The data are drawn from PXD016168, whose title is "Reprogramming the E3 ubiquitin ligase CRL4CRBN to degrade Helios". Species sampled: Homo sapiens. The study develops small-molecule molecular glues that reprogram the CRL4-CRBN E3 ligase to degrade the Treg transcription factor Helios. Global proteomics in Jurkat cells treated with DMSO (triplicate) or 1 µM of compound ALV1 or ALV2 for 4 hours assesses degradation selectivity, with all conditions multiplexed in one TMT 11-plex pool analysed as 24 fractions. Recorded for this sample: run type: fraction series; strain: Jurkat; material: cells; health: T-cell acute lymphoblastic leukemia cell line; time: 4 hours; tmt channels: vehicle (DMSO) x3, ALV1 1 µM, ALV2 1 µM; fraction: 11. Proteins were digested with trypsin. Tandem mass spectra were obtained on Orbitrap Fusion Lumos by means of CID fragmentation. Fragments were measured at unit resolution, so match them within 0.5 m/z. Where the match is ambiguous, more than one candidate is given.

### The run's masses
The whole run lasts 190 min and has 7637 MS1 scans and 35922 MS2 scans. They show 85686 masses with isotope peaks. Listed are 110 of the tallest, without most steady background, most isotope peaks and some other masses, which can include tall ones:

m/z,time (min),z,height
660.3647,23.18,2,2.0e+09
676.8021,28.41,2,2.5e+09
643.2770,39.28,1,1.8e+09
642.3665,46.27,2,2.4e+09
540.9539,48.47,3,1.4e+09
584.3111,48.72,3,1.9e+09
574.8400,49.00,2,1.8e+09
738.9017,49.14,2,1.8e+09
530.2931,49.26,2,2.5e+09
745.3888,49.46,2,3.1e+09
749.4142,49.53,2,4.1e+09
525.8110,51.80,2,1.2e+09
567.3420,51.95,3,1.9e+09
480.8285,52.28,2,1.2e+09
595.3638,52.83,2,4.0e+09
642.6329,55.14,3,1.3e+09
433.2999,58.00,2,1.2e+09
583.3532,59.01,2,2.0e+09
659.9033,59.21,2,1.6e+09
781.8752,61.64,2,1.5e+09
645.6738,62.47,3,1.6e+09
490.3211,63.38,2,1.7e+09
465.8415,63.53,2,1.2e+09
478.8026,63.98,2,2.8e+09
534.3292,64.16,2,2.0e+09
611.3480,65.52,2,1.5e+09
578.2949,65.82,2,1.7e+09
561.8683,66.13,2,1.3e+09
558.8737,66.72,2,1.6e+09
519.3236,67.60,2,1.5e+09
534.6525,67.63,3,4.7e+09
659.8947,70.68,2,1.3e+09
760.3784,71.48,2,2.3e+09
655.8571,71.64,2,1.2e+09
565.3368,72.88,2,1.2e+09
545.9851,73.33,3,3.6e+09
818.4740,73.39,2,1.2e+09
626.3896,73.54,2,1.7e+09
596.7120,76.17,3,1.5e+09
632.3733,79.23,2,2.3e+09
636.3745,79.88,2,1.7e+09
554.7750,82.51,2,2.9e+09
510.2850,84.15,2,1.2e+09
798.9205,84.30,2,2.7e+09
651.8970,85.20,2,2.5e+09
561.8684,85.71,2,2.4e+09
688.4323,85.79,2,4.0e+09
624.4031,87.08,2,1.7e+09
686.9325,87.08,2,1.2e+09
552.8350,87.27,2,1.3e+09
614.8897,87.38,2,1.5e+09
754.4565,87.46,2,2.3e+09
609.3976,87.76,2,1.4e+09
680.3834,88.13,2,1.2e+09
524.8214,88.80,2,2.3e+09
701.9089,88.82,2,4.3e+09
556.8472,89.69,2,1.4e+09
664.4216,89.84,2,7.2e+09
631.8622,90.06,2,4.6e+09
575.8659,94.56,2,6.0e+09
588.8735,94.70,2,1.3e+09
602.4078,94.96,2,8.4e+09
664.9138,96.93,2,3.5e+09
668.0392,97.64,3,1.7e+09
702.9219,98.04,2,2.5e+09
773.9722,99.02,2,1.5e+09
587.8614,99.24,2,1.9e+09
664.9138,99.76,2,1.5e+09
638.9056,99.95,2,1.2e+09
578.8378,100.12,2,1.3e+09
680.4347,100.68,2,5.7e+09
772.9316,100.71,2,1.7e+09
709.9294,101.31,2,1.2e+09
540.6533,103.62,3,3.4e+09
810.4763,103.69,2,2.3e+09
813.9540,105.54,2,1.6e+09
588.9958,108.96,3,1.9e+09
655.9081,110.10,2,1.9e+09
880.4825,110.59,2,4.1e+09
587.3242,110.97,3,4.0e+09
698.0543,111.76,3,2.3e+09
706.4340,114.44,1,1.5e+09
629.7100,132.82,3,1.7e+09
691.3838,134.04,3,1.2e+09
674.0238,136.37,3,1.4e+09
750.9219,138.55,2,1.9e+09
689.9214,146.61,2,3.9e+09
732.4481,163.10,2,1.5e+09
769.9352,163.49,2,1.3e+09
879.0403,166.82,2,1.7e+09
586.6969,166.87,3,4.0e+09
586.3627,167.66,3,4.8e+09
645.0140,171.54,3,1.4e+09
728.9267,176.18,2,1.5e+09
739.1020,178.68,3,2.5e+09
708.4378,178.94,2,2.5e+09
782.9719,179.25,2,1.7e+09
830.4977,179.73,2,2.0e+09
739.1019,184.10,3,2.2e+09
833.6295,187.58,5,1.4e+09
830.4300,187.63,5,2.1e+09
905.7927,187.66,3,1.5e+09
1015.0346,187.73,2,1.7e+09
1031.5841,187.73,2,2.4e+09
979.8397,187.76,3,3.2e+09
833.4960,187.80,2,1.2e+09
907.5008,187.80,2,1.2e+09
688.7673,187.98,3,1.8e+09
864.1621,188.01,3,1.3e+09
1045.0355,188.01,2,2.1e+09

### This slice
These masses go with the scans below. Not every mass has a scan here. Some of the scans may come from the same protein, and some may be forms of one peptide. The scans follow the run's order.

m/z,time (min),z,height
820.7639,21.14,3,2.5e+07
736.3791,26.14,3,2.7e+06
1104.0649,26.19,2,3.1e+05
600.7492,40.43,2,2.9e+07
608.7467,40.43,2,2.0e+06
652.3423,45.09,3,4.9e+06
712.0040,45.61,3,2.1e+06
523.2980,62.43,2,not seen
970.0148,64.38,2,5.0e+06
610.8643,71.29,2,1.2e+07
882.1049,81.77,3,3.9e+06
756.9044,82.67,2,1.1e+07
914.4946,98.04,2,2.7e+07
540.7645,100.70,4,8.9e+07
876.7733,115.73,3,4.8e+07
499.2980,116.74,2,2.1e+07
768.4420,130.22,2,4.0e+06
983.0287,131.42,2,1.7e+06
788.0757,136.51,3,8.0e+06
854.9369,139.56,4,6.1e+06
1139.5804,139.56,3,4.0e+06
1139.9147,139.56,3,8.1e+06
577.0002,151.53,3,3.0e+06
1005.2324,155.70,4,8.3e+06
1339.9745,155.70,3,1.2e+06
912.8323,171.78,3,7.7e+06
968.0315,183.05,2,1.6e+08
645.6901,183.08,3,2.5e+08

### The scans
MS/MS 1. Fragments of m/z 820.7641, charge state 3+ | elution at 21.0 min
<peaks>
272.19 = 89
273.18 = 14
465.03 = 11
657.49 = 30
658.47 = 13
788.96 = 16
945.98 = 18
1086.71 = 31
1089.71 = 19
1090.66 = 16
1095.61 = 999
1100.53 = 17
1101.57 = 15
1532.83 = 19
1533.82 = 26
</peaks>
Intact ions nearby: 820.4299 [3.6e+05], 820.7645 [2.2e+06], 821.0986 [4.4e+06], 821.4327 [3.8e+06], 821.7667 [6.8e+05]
Match: (+229.16)-TVNATGSSAAPGSSDK(+229.16)PSDPR
Probability: 0.60
From: Zinc finger CCCH domain-containing protein 4 (ZC3H4, Q9UPT8), if the peptide is right
What each peak is: [(272.19, "y2"), (1089.71, "b10"), (1532.83, "b15"), (1090.66, "b10 13C")]

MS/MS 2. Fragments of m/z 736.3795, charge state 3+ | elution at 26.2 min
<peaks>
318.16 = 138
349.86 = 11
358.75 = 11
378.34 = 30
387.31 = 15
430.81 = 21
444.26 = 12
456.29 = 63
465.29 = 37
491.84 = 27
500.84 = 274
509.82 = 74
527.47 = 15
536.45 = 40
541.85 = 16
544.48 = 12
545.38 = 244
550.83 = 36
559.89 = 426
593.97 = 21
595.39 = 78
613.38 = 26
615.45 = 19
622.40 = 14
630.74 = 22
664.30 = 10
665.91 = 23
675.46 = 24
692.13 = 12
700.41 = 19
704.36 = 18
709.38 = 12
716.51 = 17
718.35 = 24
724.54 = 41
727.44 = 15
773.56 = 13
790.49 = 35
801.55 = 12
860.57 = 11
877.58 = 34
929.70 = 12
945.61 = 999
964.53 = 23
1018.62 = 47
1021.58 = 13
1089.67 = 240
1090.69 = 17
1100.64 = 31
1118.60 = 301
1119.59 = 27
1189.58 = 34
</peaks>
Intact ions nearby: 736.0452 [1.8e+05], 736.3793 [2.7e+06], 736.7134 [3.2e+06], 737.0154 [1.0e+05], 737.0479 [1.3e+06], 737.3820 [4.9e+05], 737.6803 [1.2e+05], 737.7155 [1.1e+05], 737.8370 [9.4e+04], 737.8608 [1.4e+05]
Match: (+229.16)-TVNATGSSAAPGSSDK(+229.16)PSD
Probability: 0.99
From: Zinc finger CCCH domain-containing protein 4 (ZC3H4, Q9UPT8)
What each peak is: [(318.16, "y3"), (675.46, "y4"), (790.49, "y5"), (877.58, "y6"), (964.53, "y7"), (1118.60, "y9"), (559.89, "y9++"), (1189.58, "y10"), (595.39, "y10++"), (1018.62, "b9"), (509.82, "b9++"), (1089.67, "b10"), (545.38, "b10++"), (593.97, "b11++"), (945.61, "b16++"), (1100.64, "y9-H2O"), (550.83, "y9-H2O++"), (500.84, "b9-H2O++"), (536.45, "b10-H2O++"), (613.38, "b12-H2O++"), (1090.69, "b10 13C"), (1119.59, "y9 13C")]

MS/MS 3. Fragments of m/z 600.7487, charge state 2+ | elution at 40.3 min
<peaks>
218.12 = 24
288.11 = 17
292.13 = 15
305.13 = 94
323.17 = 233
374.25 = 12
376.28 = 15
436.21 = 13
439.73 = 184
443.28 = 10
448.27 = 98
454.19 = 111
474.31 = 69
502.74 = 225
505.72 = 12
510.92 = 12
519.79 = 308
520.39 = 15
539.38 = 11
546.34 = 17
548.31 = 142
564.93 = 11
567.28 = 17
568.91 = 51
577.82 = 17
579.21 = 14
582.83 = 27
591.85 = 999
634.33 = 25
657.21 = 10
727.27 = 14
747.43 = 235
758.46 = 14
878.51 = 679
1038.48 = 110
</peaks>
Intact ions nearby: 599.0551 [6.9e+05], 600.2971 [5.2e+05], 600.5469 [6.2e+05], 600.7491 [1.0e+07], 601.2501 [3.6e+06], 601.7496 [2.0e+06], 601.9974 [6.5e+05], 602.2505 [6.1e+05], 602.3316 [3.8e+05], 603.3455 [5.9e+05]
Match: (+229.16)-DEC(+57.02)LMC(+57.02)GS
Probability: 0.99
From: Ribonucleoside-diphosphate reductase large subunit (RRM1, P23921)
What each peak is: [(323.17, "y3"), (454.19, "y4"), (474.31, "b2"), (634.33, "b3"), (747.43, "b4"), (878.51, "b5"), (1038.48, "b6"), (305.13, "y3-H2O"), (591.85, "precursor-H2O++")]

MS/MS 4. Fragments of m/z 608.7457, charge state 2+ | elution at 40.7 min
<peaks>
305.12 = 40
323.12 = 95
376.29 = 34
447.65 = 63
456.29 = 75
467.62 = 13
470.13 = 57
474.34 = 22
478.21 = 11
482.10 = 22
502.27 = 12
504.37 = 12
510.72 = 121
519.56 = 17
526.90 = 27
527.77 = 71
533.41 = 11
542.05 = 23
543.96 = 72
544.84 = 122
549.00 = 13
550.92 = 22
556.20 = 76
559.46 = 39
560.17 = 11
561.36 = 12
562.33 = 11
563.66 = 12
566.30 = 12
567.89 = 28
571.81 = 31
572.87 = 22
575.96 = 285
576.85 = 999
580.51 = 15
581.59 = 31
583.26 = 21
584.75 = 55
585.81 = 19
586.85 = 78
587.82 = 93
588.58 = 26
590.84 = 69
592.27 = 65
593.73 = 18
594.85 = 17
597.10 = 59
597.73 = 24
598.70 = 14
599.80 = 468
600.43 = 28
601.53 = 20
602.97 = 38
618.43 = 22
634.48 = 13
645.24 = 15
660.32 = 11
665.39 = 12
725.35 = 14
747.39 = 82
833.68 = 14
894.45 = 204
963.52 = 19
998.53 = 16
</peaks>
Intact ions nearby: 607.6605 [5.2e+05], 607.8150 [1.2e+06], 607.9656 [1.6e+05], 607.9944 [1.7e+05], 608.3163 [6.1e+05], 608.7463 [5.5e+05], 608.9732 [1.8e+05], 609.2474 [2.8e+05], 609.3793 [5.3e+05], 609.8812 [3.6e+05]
Against scan 3, the neutral mass is about 15.99 Da heavier. Shared peaks include scan 3's b2, b4 and y3. Shifted by that mass: that scan's b5 to 894.45, y4 to 470.13.
Match: (+229.16)-DEC(+57.02)LM(+15.99)C(+57.02)GS
Probability: 0.95
From: Ribonucleoside-diphosphate reductase large subunit (RRM1, P23921)
What each peak is: [(323.12, "y3"), (470.13, "y4"), (583.26, "y5"), (474.34, "b2"), (747.39, "b4"), (894.45, "b5"), (305.12, "y3-H2O"), (456.29, "b2-H2O"), (599.80, "precursor-H2O++")]

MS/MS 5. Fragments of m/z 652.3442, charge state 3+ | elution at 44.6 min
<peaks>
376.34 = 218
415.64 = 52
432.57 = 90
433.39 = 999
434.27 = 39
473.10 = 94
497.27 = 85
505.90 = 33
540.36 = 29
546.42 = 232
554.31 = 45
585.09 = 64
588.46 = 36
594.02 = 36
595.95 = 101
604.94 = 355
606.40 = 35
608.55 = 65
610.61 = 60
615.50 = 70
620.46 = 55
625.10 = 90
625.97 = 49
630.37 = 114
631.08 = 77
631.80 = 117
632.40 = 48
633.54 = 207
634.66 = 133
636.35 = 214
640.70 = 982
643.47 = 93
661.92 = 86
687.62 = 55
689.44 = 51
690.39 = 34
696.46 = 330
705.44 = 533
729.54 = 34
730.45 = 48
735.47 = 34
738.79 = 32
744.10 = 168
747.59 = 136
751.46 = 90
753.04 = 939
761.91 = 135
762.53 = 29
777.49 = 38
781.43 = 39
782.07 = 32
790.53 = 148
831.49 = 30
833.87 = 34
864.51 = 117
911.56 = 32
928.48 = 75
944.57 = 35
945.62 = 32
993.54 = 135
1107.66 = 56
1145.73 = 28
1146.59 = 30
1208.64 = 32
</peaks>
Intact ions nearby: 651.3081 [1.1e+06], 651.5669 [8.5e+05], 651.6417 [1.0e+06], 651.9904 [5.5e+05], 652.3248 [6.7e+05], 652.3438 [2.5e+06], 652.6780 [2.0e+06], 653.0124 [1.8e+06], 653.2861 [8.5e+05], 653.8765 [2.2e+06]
Match: (+229.16)-SSAEM(+15.99)IENTNSLGK(+229.16)
Probability: 0.99
From: Zinc finger MYM-type protein 4 (ZMYM4, Q5VZL5)
What each peak is: [(433.39, "y2"), (546.42, "y3"), (633.54, "y4"), (747.59, "y5"), (751.46, "b5"), (864.51, "b6"), (993.54, "b7"), (497.27, "b7++"), (1107.66, "b8"), (554.31, "b8++"), (1208.64, "b9"), (604.94, "b9++"), (661.92, "b10++"), (705.44, "b11++"), (761.91, "b12++"), (790.53, "b13++"), (615.50, "y4-H2O"), (729.54, "y5-H2O"), (944.57, "y7-H2O"), (473.10, "y7-H2O++"), (595.95, "b9-H2O++"), (696.46, "b11-H2O++"), (753.04, "b12-H2O++"), (781.43, "b13-H2O++"), (376.34, "y1 or a2"), (434.27, "y2 13C")]

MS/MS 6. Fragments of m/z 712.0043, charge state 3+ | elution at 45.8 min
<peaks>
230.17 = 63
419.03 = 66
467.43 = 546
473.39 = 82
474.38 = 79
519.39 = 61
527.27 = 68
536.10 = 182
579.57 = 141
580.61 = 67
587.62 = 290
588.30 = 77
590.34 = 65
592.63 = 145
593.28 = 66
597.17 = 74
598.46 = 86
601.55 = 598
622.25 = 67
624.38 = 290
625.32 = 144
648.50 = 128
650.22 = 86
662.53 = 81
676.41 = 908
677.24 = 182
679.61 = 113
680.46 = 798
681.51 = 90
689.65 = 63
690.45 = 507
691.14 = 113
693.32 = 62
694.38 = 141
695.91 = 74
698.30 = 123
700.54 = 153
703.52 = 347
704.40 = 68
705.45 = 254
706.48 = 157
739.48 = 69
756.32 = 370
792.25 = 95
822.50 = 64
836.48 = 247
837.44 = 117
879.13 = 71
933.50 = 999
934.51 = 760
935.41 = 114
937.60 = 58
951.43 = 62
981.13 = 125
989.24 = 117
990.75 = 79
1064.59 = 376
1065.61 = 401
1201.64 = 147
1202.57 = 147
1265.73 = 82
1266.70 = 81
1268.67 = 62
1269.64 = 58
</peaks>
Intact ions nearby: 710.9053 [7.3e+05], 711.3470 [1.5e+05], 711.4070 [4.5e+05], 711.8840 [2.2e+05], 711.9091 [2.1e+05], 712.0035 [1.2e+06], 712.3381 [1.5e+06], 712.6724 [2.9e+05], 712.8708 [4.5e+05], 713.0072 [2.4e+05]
Match: (+229.16)-AAFADSSGQHPPDAC(+57.02)AFR
Probability: 0.99
From: Homeobox protein Hox-B13 (HOXB13, Q92826)
What each peak is: [(624.38, "y5"), (739.48, "y6"), (836.48, "y7"), (933.50, "y8"), (467.43, "y8++"), (536.10, "y9++"), (588.30, "y16+++"), (519.39, "b3"), (590.34, "b4"), (705.45, "b5"), (1064.59, "b9"), (1201.64, "b10"), (601.55, "b10++"), (650.22, "b11++"), (698.30, "b12++"), (756.32, "b13++"), (625.32, "y5 13C"), (837.44, "y7 13C"), (934.51, "y8 13C")]

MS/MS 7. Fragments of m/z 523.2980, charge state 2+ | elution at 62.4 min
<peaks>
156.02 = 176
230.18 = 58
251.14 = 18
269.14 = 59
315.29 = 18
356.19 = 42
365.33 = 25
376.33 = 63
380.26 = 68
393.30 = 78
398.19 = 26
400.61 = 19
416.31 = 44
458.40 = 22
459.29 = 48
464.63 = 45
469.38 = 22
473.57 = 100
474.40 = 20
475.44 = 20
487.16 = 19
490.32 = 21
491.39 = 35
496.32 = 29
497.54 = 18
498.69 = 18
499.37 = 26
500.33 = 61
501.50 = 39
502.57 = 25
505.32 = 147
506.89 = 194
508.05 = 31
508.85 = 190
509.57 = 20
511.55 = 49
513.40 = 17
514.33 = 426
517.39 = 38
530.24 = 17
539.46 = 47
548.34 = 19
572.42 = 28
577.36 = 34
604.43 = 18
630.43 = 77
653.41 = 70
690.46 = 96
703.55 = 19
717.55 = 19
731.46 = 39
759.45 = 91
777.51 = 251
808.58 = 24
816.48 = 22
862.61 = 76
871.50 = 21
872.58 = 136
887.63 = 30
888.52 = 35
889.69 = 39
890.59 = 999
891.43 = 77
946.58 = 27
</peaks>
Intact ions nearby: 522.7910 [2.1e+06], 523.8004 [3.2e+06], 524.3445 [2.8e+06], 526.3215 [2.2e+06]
Match: (+229.16)-YPSLSLH
Probability: 0.90
Competing matches: (+229.16)-YPSLSIH, 0.05
From: Cytosolic non-specific dipeptidase (CNDP2, Q96KP4) (or a close relative)
What each peak is under the best match: [(156.02, "y1"), (269.14, "y2"), (356.19, "y3"), (469.38, "y4"), (653.41, "y6"), (393.30, "b1"), (490.32, "b2"), (577.36, "b3"), (690.46, "b4"), (777.51, "b5"), (890.59, "b6"), (759.45, "b5-H2O"), (872.58, "b6-H2O"), (365.33, "a1"), (862.61, "a6"), (514.33, "precursor-H2O++"), (891.43, "b6 13C")]

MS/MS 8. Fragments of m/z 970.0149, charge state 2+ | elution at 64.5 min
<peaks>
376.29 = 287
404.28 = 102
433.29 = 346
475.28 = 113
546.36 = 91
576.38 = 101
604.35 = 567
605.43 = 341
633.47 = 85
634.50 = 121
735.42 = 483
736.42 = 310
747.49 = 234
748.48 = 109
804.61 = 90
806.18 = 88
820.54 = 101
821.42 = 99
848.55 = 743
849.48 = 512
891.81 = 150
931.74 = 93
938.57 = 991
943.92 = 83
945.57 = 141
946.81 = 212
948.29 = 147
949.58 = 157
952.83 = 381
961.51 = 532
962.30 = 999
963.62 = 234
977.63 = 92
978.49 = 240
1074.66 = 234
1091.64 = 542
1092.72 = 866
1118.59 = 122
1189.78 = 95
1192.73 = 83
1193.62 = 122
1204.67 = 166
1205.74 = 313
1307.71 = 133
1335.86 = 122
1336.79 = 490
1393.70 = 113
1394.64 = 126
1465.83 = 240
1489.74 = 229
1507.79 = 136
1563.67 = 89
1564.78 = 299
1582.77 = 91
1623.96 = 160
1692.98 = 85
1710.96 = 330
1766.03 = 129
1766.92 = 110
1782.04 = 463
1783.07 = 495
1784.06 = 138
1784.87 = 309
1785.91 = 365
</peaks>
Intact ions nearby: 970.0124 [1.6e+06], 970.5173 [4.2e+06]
Relative to scan 5, this peptide measures about 16.00 Da lighter. The peaks in common include scan 5's y2, y4 and y5. Shifted by that mass: that scan's b5 to 735.42, b7 to 977.63, b9 to 1192.73.
Match: (+229.16)-SSAEMIENTNSLGK(+229.16)
Probability: 0.99
From: Zinc finger MYM-type protein 4 (ZMYM4, Q5VZL5)
What each peak is: [(433.29, "y2"), (633.47, "y4"), (747.49, "y5"), (848.55, "y6"), (1091.64, "y8"), (1204.67, "y9"), (1335.86, "y10"), (404.28, "b2"), (475.28, "b3"), (604.35, "b4"), (735.42, "b5"), (977.63, "b7"), (1192.73, "b9"), (1393.70, "b11"), (1563.67, "b13"), (945.57, "y7-NH3"), (1489.74, "b12-NH3"), (576.38, "a4"), (820.54, "a6"), (376.29, "y1 or a2"), (546.36, "y3 or y8++"), (1074.66, "y8-NH3 or b8-NH3"), (748.48, "y5 13C"), (849.48, "y6 13C")]

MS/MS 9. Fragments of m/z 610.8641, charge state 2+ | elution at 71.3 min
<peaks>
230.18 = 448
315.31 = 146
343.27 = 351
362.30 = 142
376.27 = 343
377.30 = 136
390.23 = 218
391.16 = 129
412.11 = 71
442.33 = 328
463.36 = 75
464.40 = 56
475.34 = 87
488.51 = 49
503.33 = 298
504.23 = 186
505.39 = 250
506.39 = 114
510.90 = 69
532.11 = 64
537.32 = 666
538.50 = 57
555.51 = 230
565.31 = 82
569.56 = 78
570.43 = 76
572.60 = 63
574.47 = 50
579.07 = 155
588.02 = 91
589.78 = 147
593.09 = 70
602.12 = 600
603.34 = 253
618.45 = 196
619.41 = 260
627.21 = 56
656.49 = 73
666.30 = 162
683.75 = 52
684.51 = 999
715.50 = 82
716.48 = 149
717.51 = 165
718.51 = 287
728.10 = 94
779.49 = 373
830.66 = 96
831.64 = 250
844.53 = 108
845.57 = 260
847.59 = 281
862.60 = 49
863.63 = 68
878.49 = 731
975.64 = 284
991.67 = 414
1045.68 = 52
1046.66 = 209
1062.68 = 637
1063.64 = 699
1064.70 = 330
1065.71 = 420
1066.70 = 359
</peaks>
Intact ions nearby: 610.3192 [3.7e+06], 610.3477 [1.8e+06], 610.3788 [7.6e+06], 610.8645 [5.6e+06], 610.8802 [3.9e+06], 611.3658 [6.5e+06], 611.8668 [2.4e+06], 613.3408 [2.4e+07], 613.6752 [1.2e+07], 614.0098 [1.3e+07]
Match: (+229.16)-LVLEYQAR
Probability: 0.99
From: Disabled homolog 2-interacting protein (DAB2IP, Q5VWQ8)
What each peak is: [(537.32, "y4"), (666.30, "y5"), (779.49, "y6"), (390.23, "y6++"), (878.49, "y7"), (343.27, "b1"), (442.33, "b2"), (555.51, "b3"), (684.51, "b4"), (847.59, "b5"), (975.64, "b6"), (1046.66, "b7"), (315.31, "a1"), (656.49, "a4"), (602.12, "precursor-H2O++"), (538.50, "y4 13C")]

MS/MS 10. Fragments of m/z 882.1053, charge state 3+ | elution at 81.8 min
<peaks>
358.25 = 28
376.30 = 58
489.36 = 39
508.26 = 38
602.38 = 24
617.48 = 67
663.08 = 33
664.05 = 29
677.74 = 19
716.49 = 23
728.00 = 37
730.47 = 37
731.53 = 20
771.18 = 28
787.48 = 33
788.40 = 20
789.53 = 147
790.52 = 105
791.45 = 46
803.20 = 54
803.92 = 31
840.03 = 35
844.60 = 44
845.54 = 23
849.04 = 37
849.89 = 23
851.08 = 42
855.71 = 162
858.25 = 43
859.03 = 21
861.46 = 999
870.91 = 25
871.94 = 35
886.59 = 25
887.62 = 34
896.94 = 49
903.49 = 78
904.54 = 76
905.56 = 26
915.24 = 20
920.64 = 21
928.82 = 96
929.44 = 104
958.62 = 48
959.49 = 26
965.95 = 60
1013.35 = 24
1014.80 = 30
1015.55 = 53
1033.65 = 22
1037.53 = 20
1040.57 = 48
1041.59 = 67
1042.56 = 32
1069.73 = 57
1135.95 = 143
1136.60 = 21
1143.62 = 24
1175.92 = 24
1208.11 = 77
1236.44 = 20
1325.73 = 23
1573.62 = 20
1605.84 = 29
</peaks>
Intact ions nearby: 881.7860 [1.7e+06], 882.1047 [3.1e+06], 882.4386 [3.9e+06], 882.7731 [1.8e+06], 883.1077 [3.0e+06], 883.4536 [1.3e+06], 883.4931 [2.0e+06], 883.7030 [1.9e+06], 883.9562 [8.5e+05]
Match: (+229.16)-DTGVQGVM(+15.99)SAEGNLHNPALFEGR
Probability: 0.90
From: tRNA-dihydrouridine(16/17) synthase [NAD(P)(+)]-like (DUS1L, Q6P1R4)
What each peak is: [(508.26, "y4"), (789.53, "y7"), (903.49, "y8"), (1040.57, "y9"), (663.08, "y12++"), (929.44, "y17++"), (602.38, "b4"), (730.47, "b5"), (787.48, "b6"), (886.59, "b7"), (1033.65, "b8"), (928.82, "b16++"), (1136.60, "y10-NH3"), (1015.55, "b8-H2O"), (731.53, "b5 13C"), (788.40, "b6 13C")]

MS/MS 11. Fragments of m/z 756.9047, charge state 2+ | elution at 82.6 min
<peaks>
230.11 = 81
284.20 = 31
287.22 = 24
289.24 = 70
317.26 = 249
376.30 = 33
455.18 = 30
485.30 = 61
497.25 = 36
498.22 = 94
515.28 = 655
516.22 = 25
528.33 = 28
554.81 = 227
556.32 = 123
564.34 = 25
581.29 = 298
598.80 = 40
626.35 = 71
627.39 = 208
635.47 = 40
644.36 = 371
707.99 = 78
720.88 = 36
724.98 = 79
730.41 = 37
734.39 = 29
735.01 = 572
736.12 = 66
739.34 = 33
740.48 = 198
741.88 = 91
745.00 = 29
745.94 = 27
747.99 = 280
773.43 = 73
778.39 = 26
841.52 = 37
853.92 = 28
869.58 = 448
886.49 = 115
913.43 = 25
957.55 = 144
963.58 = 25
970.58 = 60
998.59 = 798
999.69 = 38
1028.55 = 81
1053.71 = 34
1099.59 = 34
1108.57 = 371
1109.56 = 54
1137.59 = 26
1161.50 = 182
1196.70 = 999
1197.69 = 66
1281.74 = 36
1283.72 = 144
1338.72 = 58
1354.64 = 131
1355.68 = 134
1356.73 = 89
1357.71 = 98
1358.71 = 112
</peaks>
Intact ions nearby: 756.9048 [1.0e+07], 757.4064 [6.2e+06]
Match: (+229.16)-SPAAAIEEPWGR
Probability: 0.99
From: Armadillo repeat-containing protein 5 (ARMC5, Q96C12)
What each peak is: [(515.28, "y4"), (644.36, "y5"), (773.43, "y6"), (886.49, "y7"), (957.55, "y8"), (1028.55, "y9"), (1099.59, "y10"), (1196.70, "y11"), (598.80, "y11++"), (317.26, "b1"), (485.30, "b3"), (556.32, "b4"), (627.39, "b5"), (740.48, "b6"), (869.58, "b7"), (998.59, "b8"), (1281.74, "b10"), (1338.72, "b11"), (497.25, "y4-H2O"), (498.22, "y4-NH3"), (626.35, "y5-H2O"), (289.24, "a1"), (528.33, "a4"), (841.52, "a7"), (970.58, "a8"), (747.99, "precursor-H2O++"), (516.22, "y4 13C"), (999.69, "b8 13C"), (1197.69, "y11 13C")]

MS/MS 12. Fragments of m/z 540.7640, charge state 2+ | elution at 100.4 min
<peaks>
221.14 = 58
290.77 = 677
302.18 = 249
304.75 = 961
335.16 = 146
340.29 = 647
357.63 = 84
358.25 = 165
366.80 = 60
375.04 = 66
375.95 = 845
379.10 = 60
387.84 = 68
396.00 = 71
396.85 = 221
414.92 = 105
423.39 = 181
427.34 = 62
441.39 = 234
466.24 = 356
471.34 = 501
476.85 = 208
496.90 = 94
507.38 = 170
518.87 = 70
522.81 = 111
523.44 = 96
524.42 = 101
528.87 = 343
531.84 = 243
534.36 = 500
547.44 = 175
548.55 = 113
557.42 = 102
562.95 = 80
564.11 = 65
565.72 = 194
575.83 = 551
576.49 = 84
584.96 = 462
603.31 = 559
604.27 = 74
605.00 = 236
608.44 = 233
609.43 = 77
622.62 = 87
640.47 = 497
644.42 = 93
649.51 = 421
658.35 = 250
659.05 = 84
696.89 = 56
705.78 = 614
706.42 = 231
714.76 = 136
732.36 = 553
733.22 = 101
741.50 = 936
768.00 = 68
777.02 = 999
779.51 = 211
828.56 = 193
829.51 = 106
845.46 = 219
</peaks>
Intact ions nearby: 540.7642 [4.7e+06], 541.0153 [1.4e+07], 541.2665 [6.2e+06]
Match: no confident match

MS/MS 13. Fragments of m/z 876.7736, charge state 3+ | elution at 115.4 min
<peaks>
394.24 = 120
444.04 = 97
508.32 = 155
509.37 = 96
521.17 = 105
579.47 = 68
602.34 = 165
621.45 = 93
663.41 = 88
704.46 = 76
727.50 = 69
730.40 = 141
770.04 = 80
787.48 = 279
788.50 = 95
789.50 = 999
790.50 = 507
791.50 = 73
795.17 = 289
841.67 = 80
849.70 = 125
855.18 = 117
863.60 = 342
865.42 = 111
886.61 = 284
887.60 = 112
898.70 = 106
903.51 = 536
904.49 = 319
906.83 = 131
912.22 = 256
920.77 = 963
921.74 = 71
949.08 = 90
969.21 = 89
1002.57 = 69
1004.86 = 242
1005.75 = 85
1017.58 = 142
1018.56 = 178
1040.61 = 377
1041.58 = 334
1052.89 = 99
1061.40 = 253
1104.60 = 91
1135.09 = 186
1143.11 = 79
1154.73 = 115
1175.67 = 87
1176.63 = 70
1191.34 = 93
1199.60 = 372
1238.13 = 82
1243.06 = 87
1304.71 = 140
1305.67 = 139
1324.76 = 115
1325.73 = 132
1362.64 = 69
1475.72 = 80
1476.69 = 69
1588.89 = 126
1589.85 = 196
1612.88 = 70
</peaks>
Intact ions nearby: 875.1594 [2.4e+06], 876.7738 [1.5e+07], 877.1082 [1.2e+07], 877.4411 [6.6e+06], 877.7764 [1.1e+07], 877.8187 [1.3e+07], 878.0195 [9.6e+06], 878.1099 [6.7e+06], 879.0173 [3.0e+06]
Compared with scan 10, this peptide measures about 16.00 Da lighter. Shared peaks include that scan's b4, b5, b6, b7, y4, y7, y8 and y9. Moved by the same mass, divided by the ion's charge: that scan's b8 to 1017.58, b16++ to 920.77.
Match: (+229.16)-DTGVQGVMSAEGNLHNPALFEGR
Probability: 0.99
From: tRNA-dihydrouridine(16/17) synthase [NAD(P)(+)]-like (DUS1L, Q6P1R4)
What each peak is: [(508.32, "y4"), (621.45, "y5"), (789.50, "y7"), (903.51, "y8"), (1040.61, "y9"), (1324.76, "y12"), (727.50, "y13++"), (602.34, "b4"), (730.40, "b5"), (787.48, "b6"), (394.24, "b6++"), (886.61, "b7"), (1017.58, "b8"), (1104.60, "b9"), (1175.67, "b10"), (1304.71, "b11"), (1475.72, "b13"), (1588.89, "b14"), (795.17, "b14++"), (863.60, "b15++"), (920.77, "b16++"), (969.21, "b17++"), (1061.40, "b19++"), (788.50, "b6 13C"), (790.50, "y7 13C"), (887.60, "b7 13C"), (904.49, "y8 13C"), (1176.63, "b10 13C"), (1305.67, "b11 13C"), (1476.69, "b13 13C")]

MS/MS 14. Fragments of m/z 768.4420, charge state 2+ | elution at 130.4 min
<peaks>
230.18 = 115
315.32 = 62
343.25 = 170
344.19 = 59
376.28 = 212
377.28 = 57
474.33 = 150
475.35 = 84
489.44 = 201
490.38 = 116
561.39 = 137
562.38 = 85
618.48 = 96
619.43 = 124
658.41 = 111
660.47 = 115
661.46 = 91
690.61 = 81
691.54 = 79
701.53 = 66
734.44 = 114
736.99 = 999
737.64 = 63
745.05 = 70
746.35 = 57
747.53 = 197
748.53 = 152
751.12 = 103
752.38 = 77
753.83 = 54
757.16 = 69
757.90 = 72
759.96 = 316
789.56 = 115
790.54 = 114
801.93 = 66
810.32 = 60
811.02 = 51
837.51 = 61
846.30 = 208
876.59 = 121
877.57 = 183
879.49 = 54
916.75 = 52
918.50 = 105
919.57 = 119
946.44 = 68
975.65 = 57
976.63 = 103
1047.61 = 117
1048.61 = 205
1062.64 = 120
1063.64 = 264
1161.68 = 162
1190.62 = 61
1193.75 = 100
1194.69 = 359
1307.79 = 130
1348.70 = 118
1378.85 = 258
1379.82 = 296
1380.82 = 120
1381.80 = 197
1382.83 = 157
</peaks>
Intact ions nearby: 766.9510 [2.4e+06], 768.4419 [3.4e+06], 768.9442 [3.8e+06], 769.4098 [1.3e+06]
Match: (+229.16)-LMSVEEELK(+229.16)
Probability: 0.99
From: Disabled homolog 2-interacting protein (DAB2IP, Q5VWQ8)
What each peak is: [(376.28, "y1"), (489.44, "y2"), (618.48, "y3"), (747.53, "y4"), (876.59, "y5"), (975.65, "y6"), (1062.64, "y7"), (1193.75, "y8"), (343.25, "b1"), (474.33, "b2"), (561.39, "b3"), (660.47, "b4"), (789.56, "b5"), (918.50, "b6"), (1047.61, "b7"), (315.32, "a1"), (377.28, "y1 13C")]

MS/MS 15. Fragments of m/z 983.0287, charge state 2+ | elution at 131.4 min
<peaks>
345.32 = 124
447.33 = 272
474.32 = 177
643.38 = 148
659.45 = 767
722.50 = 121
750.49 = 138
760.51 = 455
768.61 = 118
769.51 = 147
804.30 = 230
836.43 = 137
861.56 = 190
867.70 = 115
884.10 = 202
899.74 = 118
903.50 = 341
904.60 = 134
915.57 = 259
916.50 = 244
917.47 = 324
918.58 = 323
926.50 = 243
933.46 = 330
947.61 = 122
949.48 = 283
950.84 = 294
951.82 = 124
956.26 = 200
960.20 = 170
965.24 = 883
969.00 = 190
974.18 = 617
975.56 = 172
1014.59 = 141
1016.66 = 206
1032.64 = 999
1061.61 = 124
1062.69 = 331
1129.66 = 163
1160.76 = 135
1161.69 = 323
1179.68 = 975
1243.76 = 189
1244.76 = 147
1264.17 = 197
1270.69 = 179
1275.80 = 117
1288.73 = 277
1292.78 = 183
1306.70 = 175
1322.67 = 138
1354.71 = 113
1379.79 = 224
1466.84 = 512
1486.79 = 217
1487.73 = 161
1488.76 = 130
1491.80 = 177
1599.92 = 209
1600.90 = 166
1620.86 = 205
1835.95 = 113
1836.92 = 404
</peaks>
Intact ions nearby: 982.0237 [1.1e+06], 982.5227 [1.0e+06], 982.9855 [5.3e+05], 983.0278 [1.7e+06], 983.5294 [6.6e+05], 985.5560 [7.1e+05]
Match: LGNTISSLFGGGTTPDAK(+229.16)
Probability: 0.99
From: Hypoxia up-regulated protein 1 (HYOU1, Q9Y4L1)
What each peak is: [(447.33, "y2"), (659.45, "y4"), (760.51, "y5"), (861.56, "y6"), (918.58, "y7"), (975.56, "y8"), (1032.64, "y9"), (1179.68, "y10"), (1292.78, "y11"), (1379.79, "y12"), (1466.84, "y13"), (926.50, "y17++"), (933.46, "b9"), (1306.70, "b14"), (1014.59, "y9-H2O"), (1275.80, "y11-NH3"), (768.61, "b8-H2O"), (769.51, "b8-NH3"), (915.57, "b9-H2O"), (1288.73, "b14-H2O"), (974.18, "precursor-H2O++")]

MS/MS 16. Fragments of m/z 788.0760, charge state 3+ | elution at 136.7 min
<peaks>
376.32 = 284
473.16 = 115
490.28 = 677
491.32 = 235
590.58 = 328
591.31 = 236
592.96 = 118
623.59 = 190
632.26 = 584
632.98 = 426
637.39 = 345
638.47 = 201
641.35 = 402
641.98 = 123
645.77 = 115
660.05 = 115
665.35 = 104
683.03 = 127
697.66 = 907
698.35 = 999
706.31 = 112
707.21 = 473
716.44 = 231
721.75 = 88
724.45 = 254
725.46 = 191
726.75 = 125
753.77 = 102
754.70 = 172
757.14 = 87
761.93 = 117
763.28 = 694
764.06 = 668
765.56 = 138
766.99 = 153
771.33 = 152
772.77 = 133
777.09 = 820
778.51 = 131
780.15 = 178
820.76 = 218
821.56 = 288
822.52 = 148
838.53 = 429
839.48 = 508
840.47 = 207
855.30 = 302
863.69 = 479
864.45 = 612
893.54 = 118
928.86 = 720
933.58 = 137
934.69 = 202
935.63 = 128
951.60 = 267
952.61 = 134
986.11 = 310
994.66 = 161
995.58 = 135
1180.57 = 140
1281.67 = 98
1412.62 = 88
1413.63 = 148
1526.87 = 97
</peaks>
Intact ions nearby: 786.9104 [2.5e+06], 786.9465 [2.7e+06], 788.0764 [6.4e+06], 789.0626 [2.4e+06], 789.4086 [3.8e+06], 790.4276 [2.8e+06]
Match: (+229.16)-YNSALDTNATMINSFNK(+229.16)
Probability: 0.99
From: Zinc fingers and homeoboxes protein 2 (ZHX2, Q9Y6X8)
What each peak is: [(376.32, "y1"), (490.28, "y2"), (637.39, "y3"), (724.45, "y4"), (838.53, "y5"), (951.60, "y6"), (928.86, "y15++"), (665.35, "b4"), (778.51, "b5"), (893.54, "b6"), (590.58, "b9++"), (706.31, "b11++"), (763.28, "b12++"), (863.69, "b14++"), (821.56, "y5-NH3"), (933.58, "y6-H2O"), (697.66, "b11-H2O++"), (491.32, "y2 13C"), (822.52, "y5-NH3 13C"), (952.61, "y6 13C")]

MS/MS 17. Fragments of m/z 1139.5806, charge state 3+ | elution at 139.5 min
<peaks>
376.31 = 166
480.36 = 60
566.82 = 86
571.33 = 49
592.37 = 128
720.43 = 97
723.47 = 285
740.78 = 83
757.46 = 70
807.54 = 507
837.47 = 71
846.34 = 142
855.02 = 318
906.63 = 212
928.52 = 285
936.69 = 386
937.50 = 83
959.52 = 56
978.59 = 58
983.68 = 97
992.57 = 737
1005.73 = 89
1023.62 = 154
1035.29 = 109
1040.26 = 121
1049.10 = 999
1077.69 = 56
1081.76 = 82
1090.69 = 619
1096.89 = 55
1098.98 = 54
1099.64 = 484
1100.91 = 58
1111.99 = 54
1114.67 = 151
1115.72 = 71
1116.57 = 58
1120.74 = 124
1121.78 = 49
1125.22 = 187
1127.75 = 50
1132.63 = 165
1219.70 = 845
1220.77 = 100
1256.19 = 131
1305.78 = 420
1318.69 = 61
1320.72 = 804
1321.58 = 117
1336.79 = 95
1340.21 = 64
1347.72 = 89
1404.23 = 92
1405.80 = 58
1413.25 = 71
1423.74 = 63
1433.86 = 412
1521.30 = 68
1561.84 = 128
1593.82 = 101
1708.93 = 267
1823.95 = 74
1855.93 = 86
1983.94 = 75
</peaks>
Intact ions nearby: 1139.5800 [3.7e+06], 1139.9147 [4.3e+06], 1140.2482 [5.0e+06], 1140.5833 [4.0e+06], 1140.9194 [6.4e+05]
Match: (+229.16)-HLGADNVSDPTSGLDFQLTSPEVSQTDK(+229.16)
Probability: 0.99
From: DENN domain-containing protein 1B (DENND1B, Q6P3S1)
What each peak is: [(376.31, "y1"), (592.37, "y3"), (720.43, "y4"), (807.54, "y5"), (906.63, "y6"), (1132.63, "y8"), (566.82, "y8++"), (1219.70, "y9"), (1320.72, "y10"), (1433.86, "y11"), (1561.84, "y12"), (1823.95, "y14"), (1347.72, "y23++"), (480.36, "b2"), (723.47, "b5"), (837.47, "b6"), (936.69, "b7"), (1023.62, "b8"), (1336.79, "b11"), (1423.74, "b12"), (740.78, "b13++"), (1593.82, "b14"), (855.02, "b15++"), (1855.93, "b16"), (928.52, "b16++"), (1983.94, "b17"), (992.57, "b17++"), (1049.10, "b18++"), (1099.64, "b19++"), (1256.19, "b22++"), (1305.78, "b23++"), (1413.25, "b25++"), (1521.30, "b27++"), (1114.67, "y8-H2O"), (1318.69, "b11-H2O"), (1405.80, "b12-H2O"), (983.68, "b17-H2O++"), (1040.26, "b18-H2O++"), (1090.69, "b19-H2O++"), (1340.21, "b24-H2O++"), (1404.23, "b25-H2O++"), (1708.93, "y13 or b15"), (937.50, "b7 13C"), (1220.77, "y9 13C"), (1321.58, "y10 13C")]

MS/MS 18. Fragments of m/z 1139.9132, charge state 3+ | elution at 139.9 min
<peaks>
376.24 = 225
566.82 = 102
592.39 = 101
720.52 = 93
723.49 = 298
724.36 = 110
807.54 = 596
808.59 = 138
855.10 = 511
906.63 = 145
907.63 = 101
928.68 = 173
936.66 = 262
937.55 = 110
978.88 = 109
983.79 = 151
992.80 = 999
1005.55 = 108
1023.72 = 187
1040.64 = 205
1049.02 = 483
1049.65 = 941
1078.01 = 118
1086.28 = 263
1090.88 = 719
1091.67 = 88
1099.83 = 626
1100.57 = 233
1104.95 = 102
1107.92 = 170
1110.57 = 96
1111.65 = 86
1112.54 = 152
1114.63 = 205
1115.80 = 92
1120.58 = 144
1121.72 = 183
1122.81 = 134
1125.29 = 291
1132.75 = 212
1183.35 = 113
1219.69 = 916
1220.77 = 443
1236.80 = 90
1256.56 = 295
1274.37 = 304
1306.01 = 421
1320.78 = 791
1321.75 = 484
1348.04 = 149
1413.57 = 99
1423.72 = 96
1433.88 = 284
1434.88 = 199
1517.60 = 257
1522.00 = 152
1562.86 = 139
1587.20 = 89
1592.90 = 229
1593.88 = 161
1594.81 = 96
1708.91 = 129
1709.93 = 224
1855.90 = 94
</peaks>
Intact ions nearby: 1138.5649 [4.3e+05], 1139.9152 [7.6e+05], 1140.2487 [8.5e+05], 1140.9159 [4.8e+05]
Match: (+229.16)-HLGADNVSDPTSGLDFQLTSPEVSQTDK(+229.16) isolated at M+1
Probability: 0.80
Competing matches: (+229.16)-HLGADNVSDPTSGLDFQ(+0.98)LTSPEVSQTDK(+229.16), 0.15
From: DENN domain-containing protein 1B (DENND1B, Q6P3S1)
What each peak is under the best match: [(376.24, "y1"), (592.39, "y3"), (720.52, "y4"), (807.54, "y5"), (906.63, "y6"), (1132.75, "y8"), (566.82, "y8++"), (1219.69, "y9"), (1320.78, "y10"), (1433.88, "y11"), (1348.04, "y23++"), (723.49, "b5"), (936.66, "b7"), (1023.72, "b8"), (1423.72, "b12"), (855.10, "b15++"), (1855.90, "b16"), (928.68, "b16++"), (992.80, "b17++"), (1049.02, "b18++"), (1099.83, "b19++"), (1256.56, "b22++"), (1306.01, "b23++"), (1413.57, "b25++"), (1114.63, "y8-H2O"), (1005.55, "b8-H2O"), (1120.58, "b9-H2O"), (1121.72, "b9-NH3"), (983.79, "b17-H2O++"), (1708.91, "b15 or y13"), (724.36, "b5 13C"), (808.59, "y5 13C"), (907.63, "y6 13C"), (937.55, "b7 13C"), (1115.80, "y8-H2O 13C"), (1122.81, "b9-NH3 13C"), (1220.77, "y9 13C"), (1321.75, "y10 13C"), (1434.88, "y11 13C")]

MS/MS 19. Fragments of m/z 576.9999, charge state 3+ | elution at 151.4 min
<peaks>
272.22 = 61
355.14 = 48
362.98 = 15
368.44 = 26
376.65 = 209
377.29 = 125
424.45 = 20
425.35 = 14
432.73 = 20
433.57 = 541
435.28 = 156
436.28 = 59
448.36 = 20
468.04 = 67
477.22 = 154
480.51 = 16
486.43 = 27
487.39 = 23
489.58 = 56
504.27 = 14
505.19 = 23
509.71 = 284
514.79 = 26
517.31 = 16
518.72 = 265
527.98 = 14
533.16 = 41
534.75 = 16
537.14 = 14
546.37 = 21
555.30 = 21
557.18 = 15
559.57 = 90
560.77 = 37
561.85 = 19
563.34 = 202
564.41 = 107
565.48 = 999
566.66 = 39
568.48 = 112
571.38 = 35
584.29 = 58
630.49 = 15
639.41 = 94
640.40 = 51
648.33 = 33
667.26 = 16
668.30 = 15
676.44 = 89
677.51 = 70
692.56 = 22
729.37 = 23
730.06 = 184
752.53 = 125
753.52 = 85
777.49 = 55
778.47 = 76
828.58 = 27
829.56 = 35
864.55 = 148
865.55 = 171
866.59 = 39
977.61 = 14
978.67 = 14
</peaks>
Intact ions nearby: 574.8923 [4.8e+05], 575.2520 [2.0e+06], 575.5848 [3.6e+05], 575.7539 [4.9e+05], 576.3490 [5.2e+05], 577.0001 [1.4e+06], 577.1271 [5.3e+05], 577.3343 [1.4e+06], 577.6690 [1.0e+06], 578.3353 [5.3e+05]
Match: (+229.16)-TPPNLLSTLQYPR
Probability: 0.99
From: Disabled homolog 2-interacting protein (DAB2IP, Q5VWQ8)
What each peak is: [(272.22, "y2"), (435.28, "y3"), (563.34, "y4"), (676.44, "y5"), (777.49, "y6"), (864.55, "y7"), (432.73, "y7++"), (977.61, "y8"), (639.41, "b4"), (752.53, "b5"), (865.55, "b6"), (433.57, "b6++"), (477.22, "b7++"), (436.28, "y3 13C"), (640.40, "b4 13C"), (866.59, "b6 13C")]

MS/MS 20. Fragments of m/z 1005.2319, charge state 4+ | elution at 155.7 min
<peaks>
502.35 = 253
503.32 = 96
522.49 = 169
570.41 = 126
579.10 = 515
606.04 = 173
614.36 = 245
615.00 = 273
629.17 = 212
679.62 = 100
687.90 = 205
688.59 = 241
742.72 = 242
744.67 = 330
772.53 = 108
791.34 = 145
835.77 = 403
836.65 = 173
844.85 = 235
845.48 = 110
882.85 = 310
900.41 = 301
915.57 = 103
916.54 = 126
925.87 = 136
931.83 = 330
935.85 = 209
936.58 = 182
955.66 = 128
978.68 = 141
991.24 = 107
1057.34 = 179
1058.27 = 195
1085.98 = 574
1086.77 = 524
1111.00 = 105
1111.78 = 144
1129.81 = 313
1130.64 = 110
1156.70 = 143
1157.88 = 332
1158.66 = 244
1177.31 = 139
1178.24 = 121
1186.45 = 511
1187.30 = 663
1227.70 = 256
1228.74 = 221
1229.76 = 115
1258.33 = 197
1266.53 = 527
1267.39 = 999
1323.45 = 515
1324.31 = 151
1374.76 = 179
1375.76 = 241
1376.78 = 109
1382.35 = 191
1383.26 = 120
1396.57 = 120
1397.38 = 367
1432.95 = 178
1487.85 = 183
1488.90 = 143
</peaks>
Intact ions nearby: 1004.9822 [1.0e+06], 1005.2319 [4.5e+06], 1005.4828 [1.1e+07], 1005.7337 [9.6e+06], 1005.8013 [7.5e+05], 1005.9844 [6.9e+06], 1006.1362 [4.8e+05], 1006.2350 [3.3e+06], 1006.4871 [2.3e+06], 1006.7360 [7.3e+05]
Match: (+229.16)-SNAPSENNLAFLC(+57.02)GGSGDQAEWNLGQDDSALHGK(+229.16)
Probability: 0.90
From: DENN domain-containing protein 1B (DENND1B, Q6P3S1)
What each peak is: [(570.41, "y3"), (835.77, "y13++"), (1057.34, "y17++"), (1085.98, "y18++"), (1157.88, "y20++"), (1186.45, "y21++"), (791.34, "y21+++"), (1266.53, "y22++"), (1396.57, "y24++"), (1111.78, "y29+++"), (502.35, "b3"), (1156.70, "b9"), (1227.70, "b10"), (1374.76, "b11"), (1487.85, "b12"), (1111.00, "b20++"), (503.32, "b3 13C"), (1228.74, "b10 13C"), (1488.90, "b12 13C")]

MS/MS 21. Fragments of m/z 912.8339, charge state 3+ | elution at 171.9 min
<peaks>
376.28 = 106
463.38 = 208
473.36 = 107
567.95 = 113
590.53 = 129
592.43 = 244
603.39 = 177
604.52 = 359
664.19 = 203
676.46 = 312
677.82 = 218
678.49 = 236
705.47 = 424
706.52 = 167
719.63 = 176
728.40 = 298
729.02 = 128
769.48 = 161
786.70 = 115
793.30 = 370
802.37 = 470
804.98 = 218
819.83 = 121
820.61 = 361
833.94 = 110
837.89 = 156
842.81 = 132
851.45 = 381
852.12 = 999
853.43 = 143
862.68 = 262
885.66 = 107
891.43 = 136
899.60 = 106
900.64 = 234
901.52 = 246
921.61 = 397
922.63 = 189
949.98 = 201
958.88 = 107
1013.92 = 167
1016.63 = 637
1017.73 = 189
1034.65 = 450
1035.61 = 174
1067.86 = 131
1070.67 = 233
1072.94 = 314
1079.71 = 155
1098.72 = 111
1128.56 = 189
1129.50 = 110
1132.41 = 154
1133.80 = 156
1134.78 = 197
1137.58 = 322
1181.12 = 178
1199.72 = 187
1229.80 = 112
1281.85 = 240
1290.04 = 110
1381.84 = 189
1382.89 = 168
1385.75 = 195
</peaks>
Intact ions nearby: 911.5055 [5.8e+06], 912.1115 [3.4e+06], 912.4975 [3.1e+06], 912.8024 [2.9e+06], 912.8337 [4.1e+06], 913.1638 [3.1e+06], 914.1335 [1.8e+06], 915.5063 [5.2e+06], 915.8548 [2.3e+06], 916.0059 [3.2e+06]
Match: (+229.16)-VSQNQVGQHFTFVLTDIESK(+229.16) isolated at M+1
Probability: 0.98
From: DENN domain-containing protein 1B (DENND1B, Q6P3S1)
What each peak is: [(376.28, "y1"), (463.38, "y2"), (592.43, "y3"), (705.47, "y4"), (820.61, "y5"), (921.61, "y6"), (1034.65, "y7"), (1133.80, "y8"), (1381.84, "y10"), (885.66, "b6"), (1070.67, "b8"), (604.52, "b9++"), (728.40, "b11++"), (802.37, "b12++"), (851.45, "b13++"), (958.88, "b15++"), (1072.94, "b17++"), (1137.58, "b18++"), (769.48, "b5-NH3"), (719.63, "b11-H2O++"), (706.52, "y4 13C"), (922.63, "y6 13C"), (1035.61, "y7 13C"), (1382.89, "y10 13C")]

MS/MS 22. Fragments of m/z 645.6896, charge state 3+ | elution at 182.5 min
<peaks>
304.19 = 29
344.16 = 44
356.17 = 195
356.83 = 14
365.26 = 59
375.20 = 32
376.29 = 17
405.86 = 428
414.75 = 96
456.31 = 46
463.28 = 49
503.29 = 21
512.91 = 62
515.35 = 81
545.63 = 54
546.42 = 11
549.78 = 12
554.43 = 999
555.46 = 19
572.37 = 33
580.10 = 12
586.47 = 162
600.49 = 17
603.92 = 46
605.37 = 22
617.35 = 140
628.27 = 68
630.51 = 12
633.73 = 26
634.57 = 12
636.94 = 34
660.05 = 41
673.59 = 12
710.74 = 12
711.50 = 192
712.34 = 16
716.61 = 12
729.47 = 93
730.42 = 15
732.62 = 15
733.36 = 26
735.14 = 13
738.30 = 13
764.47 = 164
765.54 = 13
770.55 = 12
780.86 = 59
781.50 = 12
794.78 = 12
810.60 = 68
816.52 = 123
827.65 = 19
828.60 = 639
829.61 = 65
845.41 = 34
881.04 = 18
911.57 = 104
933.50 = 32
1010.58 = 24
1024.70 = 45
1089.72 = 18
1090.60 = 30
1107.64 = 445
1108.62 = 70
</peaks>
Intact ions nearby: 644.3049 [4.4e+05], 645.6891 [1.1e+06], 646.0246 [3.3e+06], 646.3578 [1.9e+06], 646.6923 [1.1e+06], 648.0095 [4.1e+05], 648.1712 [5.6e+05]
Match: (+229.16)-DAVITVPVFFNQAER
Probability: 0.99
From: Hypoxia up-regulated protein 1 (HYOU1, Q9Y4L1)
What each peak is: [(304.19, "y2"), (375.20, "y3"), (503.29, "y4"), (617.35, "y5"), (764.47, "y6"), (911.57, "y7"), (456.31, "y7++"), (1010.58, "y8"), (1107.64, "y9"), (554.43, "y9++"), (603.92, "y10++"), (515.35, "b3"), (729.47, "b5"), (828.60, "b6"), (414.75, "b6++"), (463.28, "b7++"), (1024.70, "b8"), (512.91, "b8++"), (586.47, "b9++"), (660.05, "b10++"), (816.52, "b13++"), (1090.60, "y9-NH3"), (810.60, "b6-H2O"), (730.42, "b5 13C"), (765.54, "y6 13C"), (829.61, "b6 13C"), (1108.62, "y9 13C")]

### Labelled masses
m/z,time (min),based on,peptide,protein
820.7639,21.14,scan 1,(+229.16)-TVNATGSSAAPGSSDK(+229.16)PSDPR (uncertain),"ZC3H4, if the peptide is right"
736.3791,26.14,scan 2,(+229.16)-TVNATGSSAAPGSSDK(+229.16)PSD,ZC3H4
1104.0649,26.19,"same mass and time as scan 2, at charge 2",(+229.16)-TVNATGSSAAPGSSDK(+229.16)PSD,ZC3H4
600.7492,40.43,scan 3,(+229.16)-DEC(+57.02)LMC(+57.02)GS,RRM1
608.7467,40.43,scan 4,(+229.16)-DEC(+57.02)LM(+15.99)C(+57.02)GS,RRM1
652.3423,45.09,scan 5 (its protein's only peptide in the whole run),(+229.16)-SSAEM(+15.99)IENTNSLGK(+229.16),ZMYM4 (rests on one peptide)
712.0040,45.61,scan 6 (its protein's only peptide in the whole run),(+229.16)-AAFADSSGQHPPDAC(+57.02)AFR,HOXB13 (rests on one peptide)
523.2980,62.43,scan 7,(+229.16)-YPSLSLH,CNDP2 (or a close relative)
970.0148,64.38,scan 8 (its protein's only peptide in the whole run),(+229.16)-SSAEMIENTNSLGK(+229.16),ZMYM4 (rests on one peptide)
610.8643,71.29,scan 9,(+229.16)-LVLEYQAR,DAB2IP
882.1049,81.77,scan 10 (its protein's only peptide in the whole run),(+229.16)-DTGVQGVM(+15.99)SAEGNLHNPALFEGR,DUS1L (rests on one peptide)
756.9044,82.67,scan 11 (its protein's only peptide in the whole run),(+229.16)-SPAAAIEEPWGR,ARMC5 (rests on one peptide)
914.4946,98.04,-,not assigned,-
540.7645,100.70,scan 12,not assigned,-
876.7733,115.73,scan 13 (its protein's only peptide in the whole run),(+229.16)-DTGVQGVMSAEGNLHNPALFEGR,DUS1L (rests on one peptide)
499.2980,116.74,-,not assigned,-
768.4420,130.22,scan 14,(+229.16)-LMSVEEELK(+229.16),DAB2IP
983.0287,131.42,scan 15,LGNTISSLFGGGTTPDAK(+229.16),HYOU1
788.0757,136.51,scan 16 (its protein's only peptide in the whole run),(+229.16)-YNSALDTNATMINSFNK(+229.16),ZHX2 (rests on one peptide)
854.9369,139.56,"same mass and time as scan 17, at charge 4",(+229.16)-HLGADNVSDPTSGLDFQLTSPEVSQTDK(+229.16),DENND1B
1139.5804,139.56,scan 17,(+229.16)-HLGADNVSDPTSGLDFQLTSPEVSQTDK(+229.16),DENND1B
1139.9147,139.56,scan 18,(+229.16)-HLGADNVSDPTSGLDFQLTSPEVSQTDK(+229.16) isolated at M+1 (uncertain),DENND1B
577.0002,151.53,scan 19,(+229.16)-TPPNLLSTLQYPR,DAB2IP
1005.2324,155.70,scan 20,(+229.16)-SNAPSENNLAFLC(+57.02)GGSGDQAEWNLGQDDSALHGK(+229.16),DENND1B
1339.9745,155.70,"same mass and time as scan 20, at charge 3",(+229.16)-SNAPSENNLAFLC(+57.02)GGSGDQAEWNLGQDDSALHGK(+229.16),DENND1B
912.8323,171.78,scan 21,(+229.16)-VSQNQVGQHFTFVLTDIESK(+229.16) isolated at M+1,DENND1B
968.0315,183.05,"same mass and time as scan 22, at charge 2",(+229.16)-DAVITVPVFFNQAER,HYOU1
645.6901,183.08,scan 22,(+229.16)-DAVITVPVFFNQAER,HYOU1

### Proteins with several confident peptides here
- Scans 9, 14 and 19: 3 peptides of Disabled homolog 2-interacting protein (DAB2IP, Q5VWQ8). These scans cover residues 935-947, 1073-1080 and 1106-1114 of its 1189 residues.
- Scans 15 and 22: 2 peptides of Hypoxia up-regulated protein 1 (HYOU1, Q9Y4L1). These scans cover residues 171-185 and 577-594 of its 999 residues.
- Scans 17, 18, 20 and 21: 3 peptides of DENN domain-containing protein 1B (DENND1B, Q6P3S1). These scans cover residues 60-79, 608-641 and 671-698 of its 775 residues.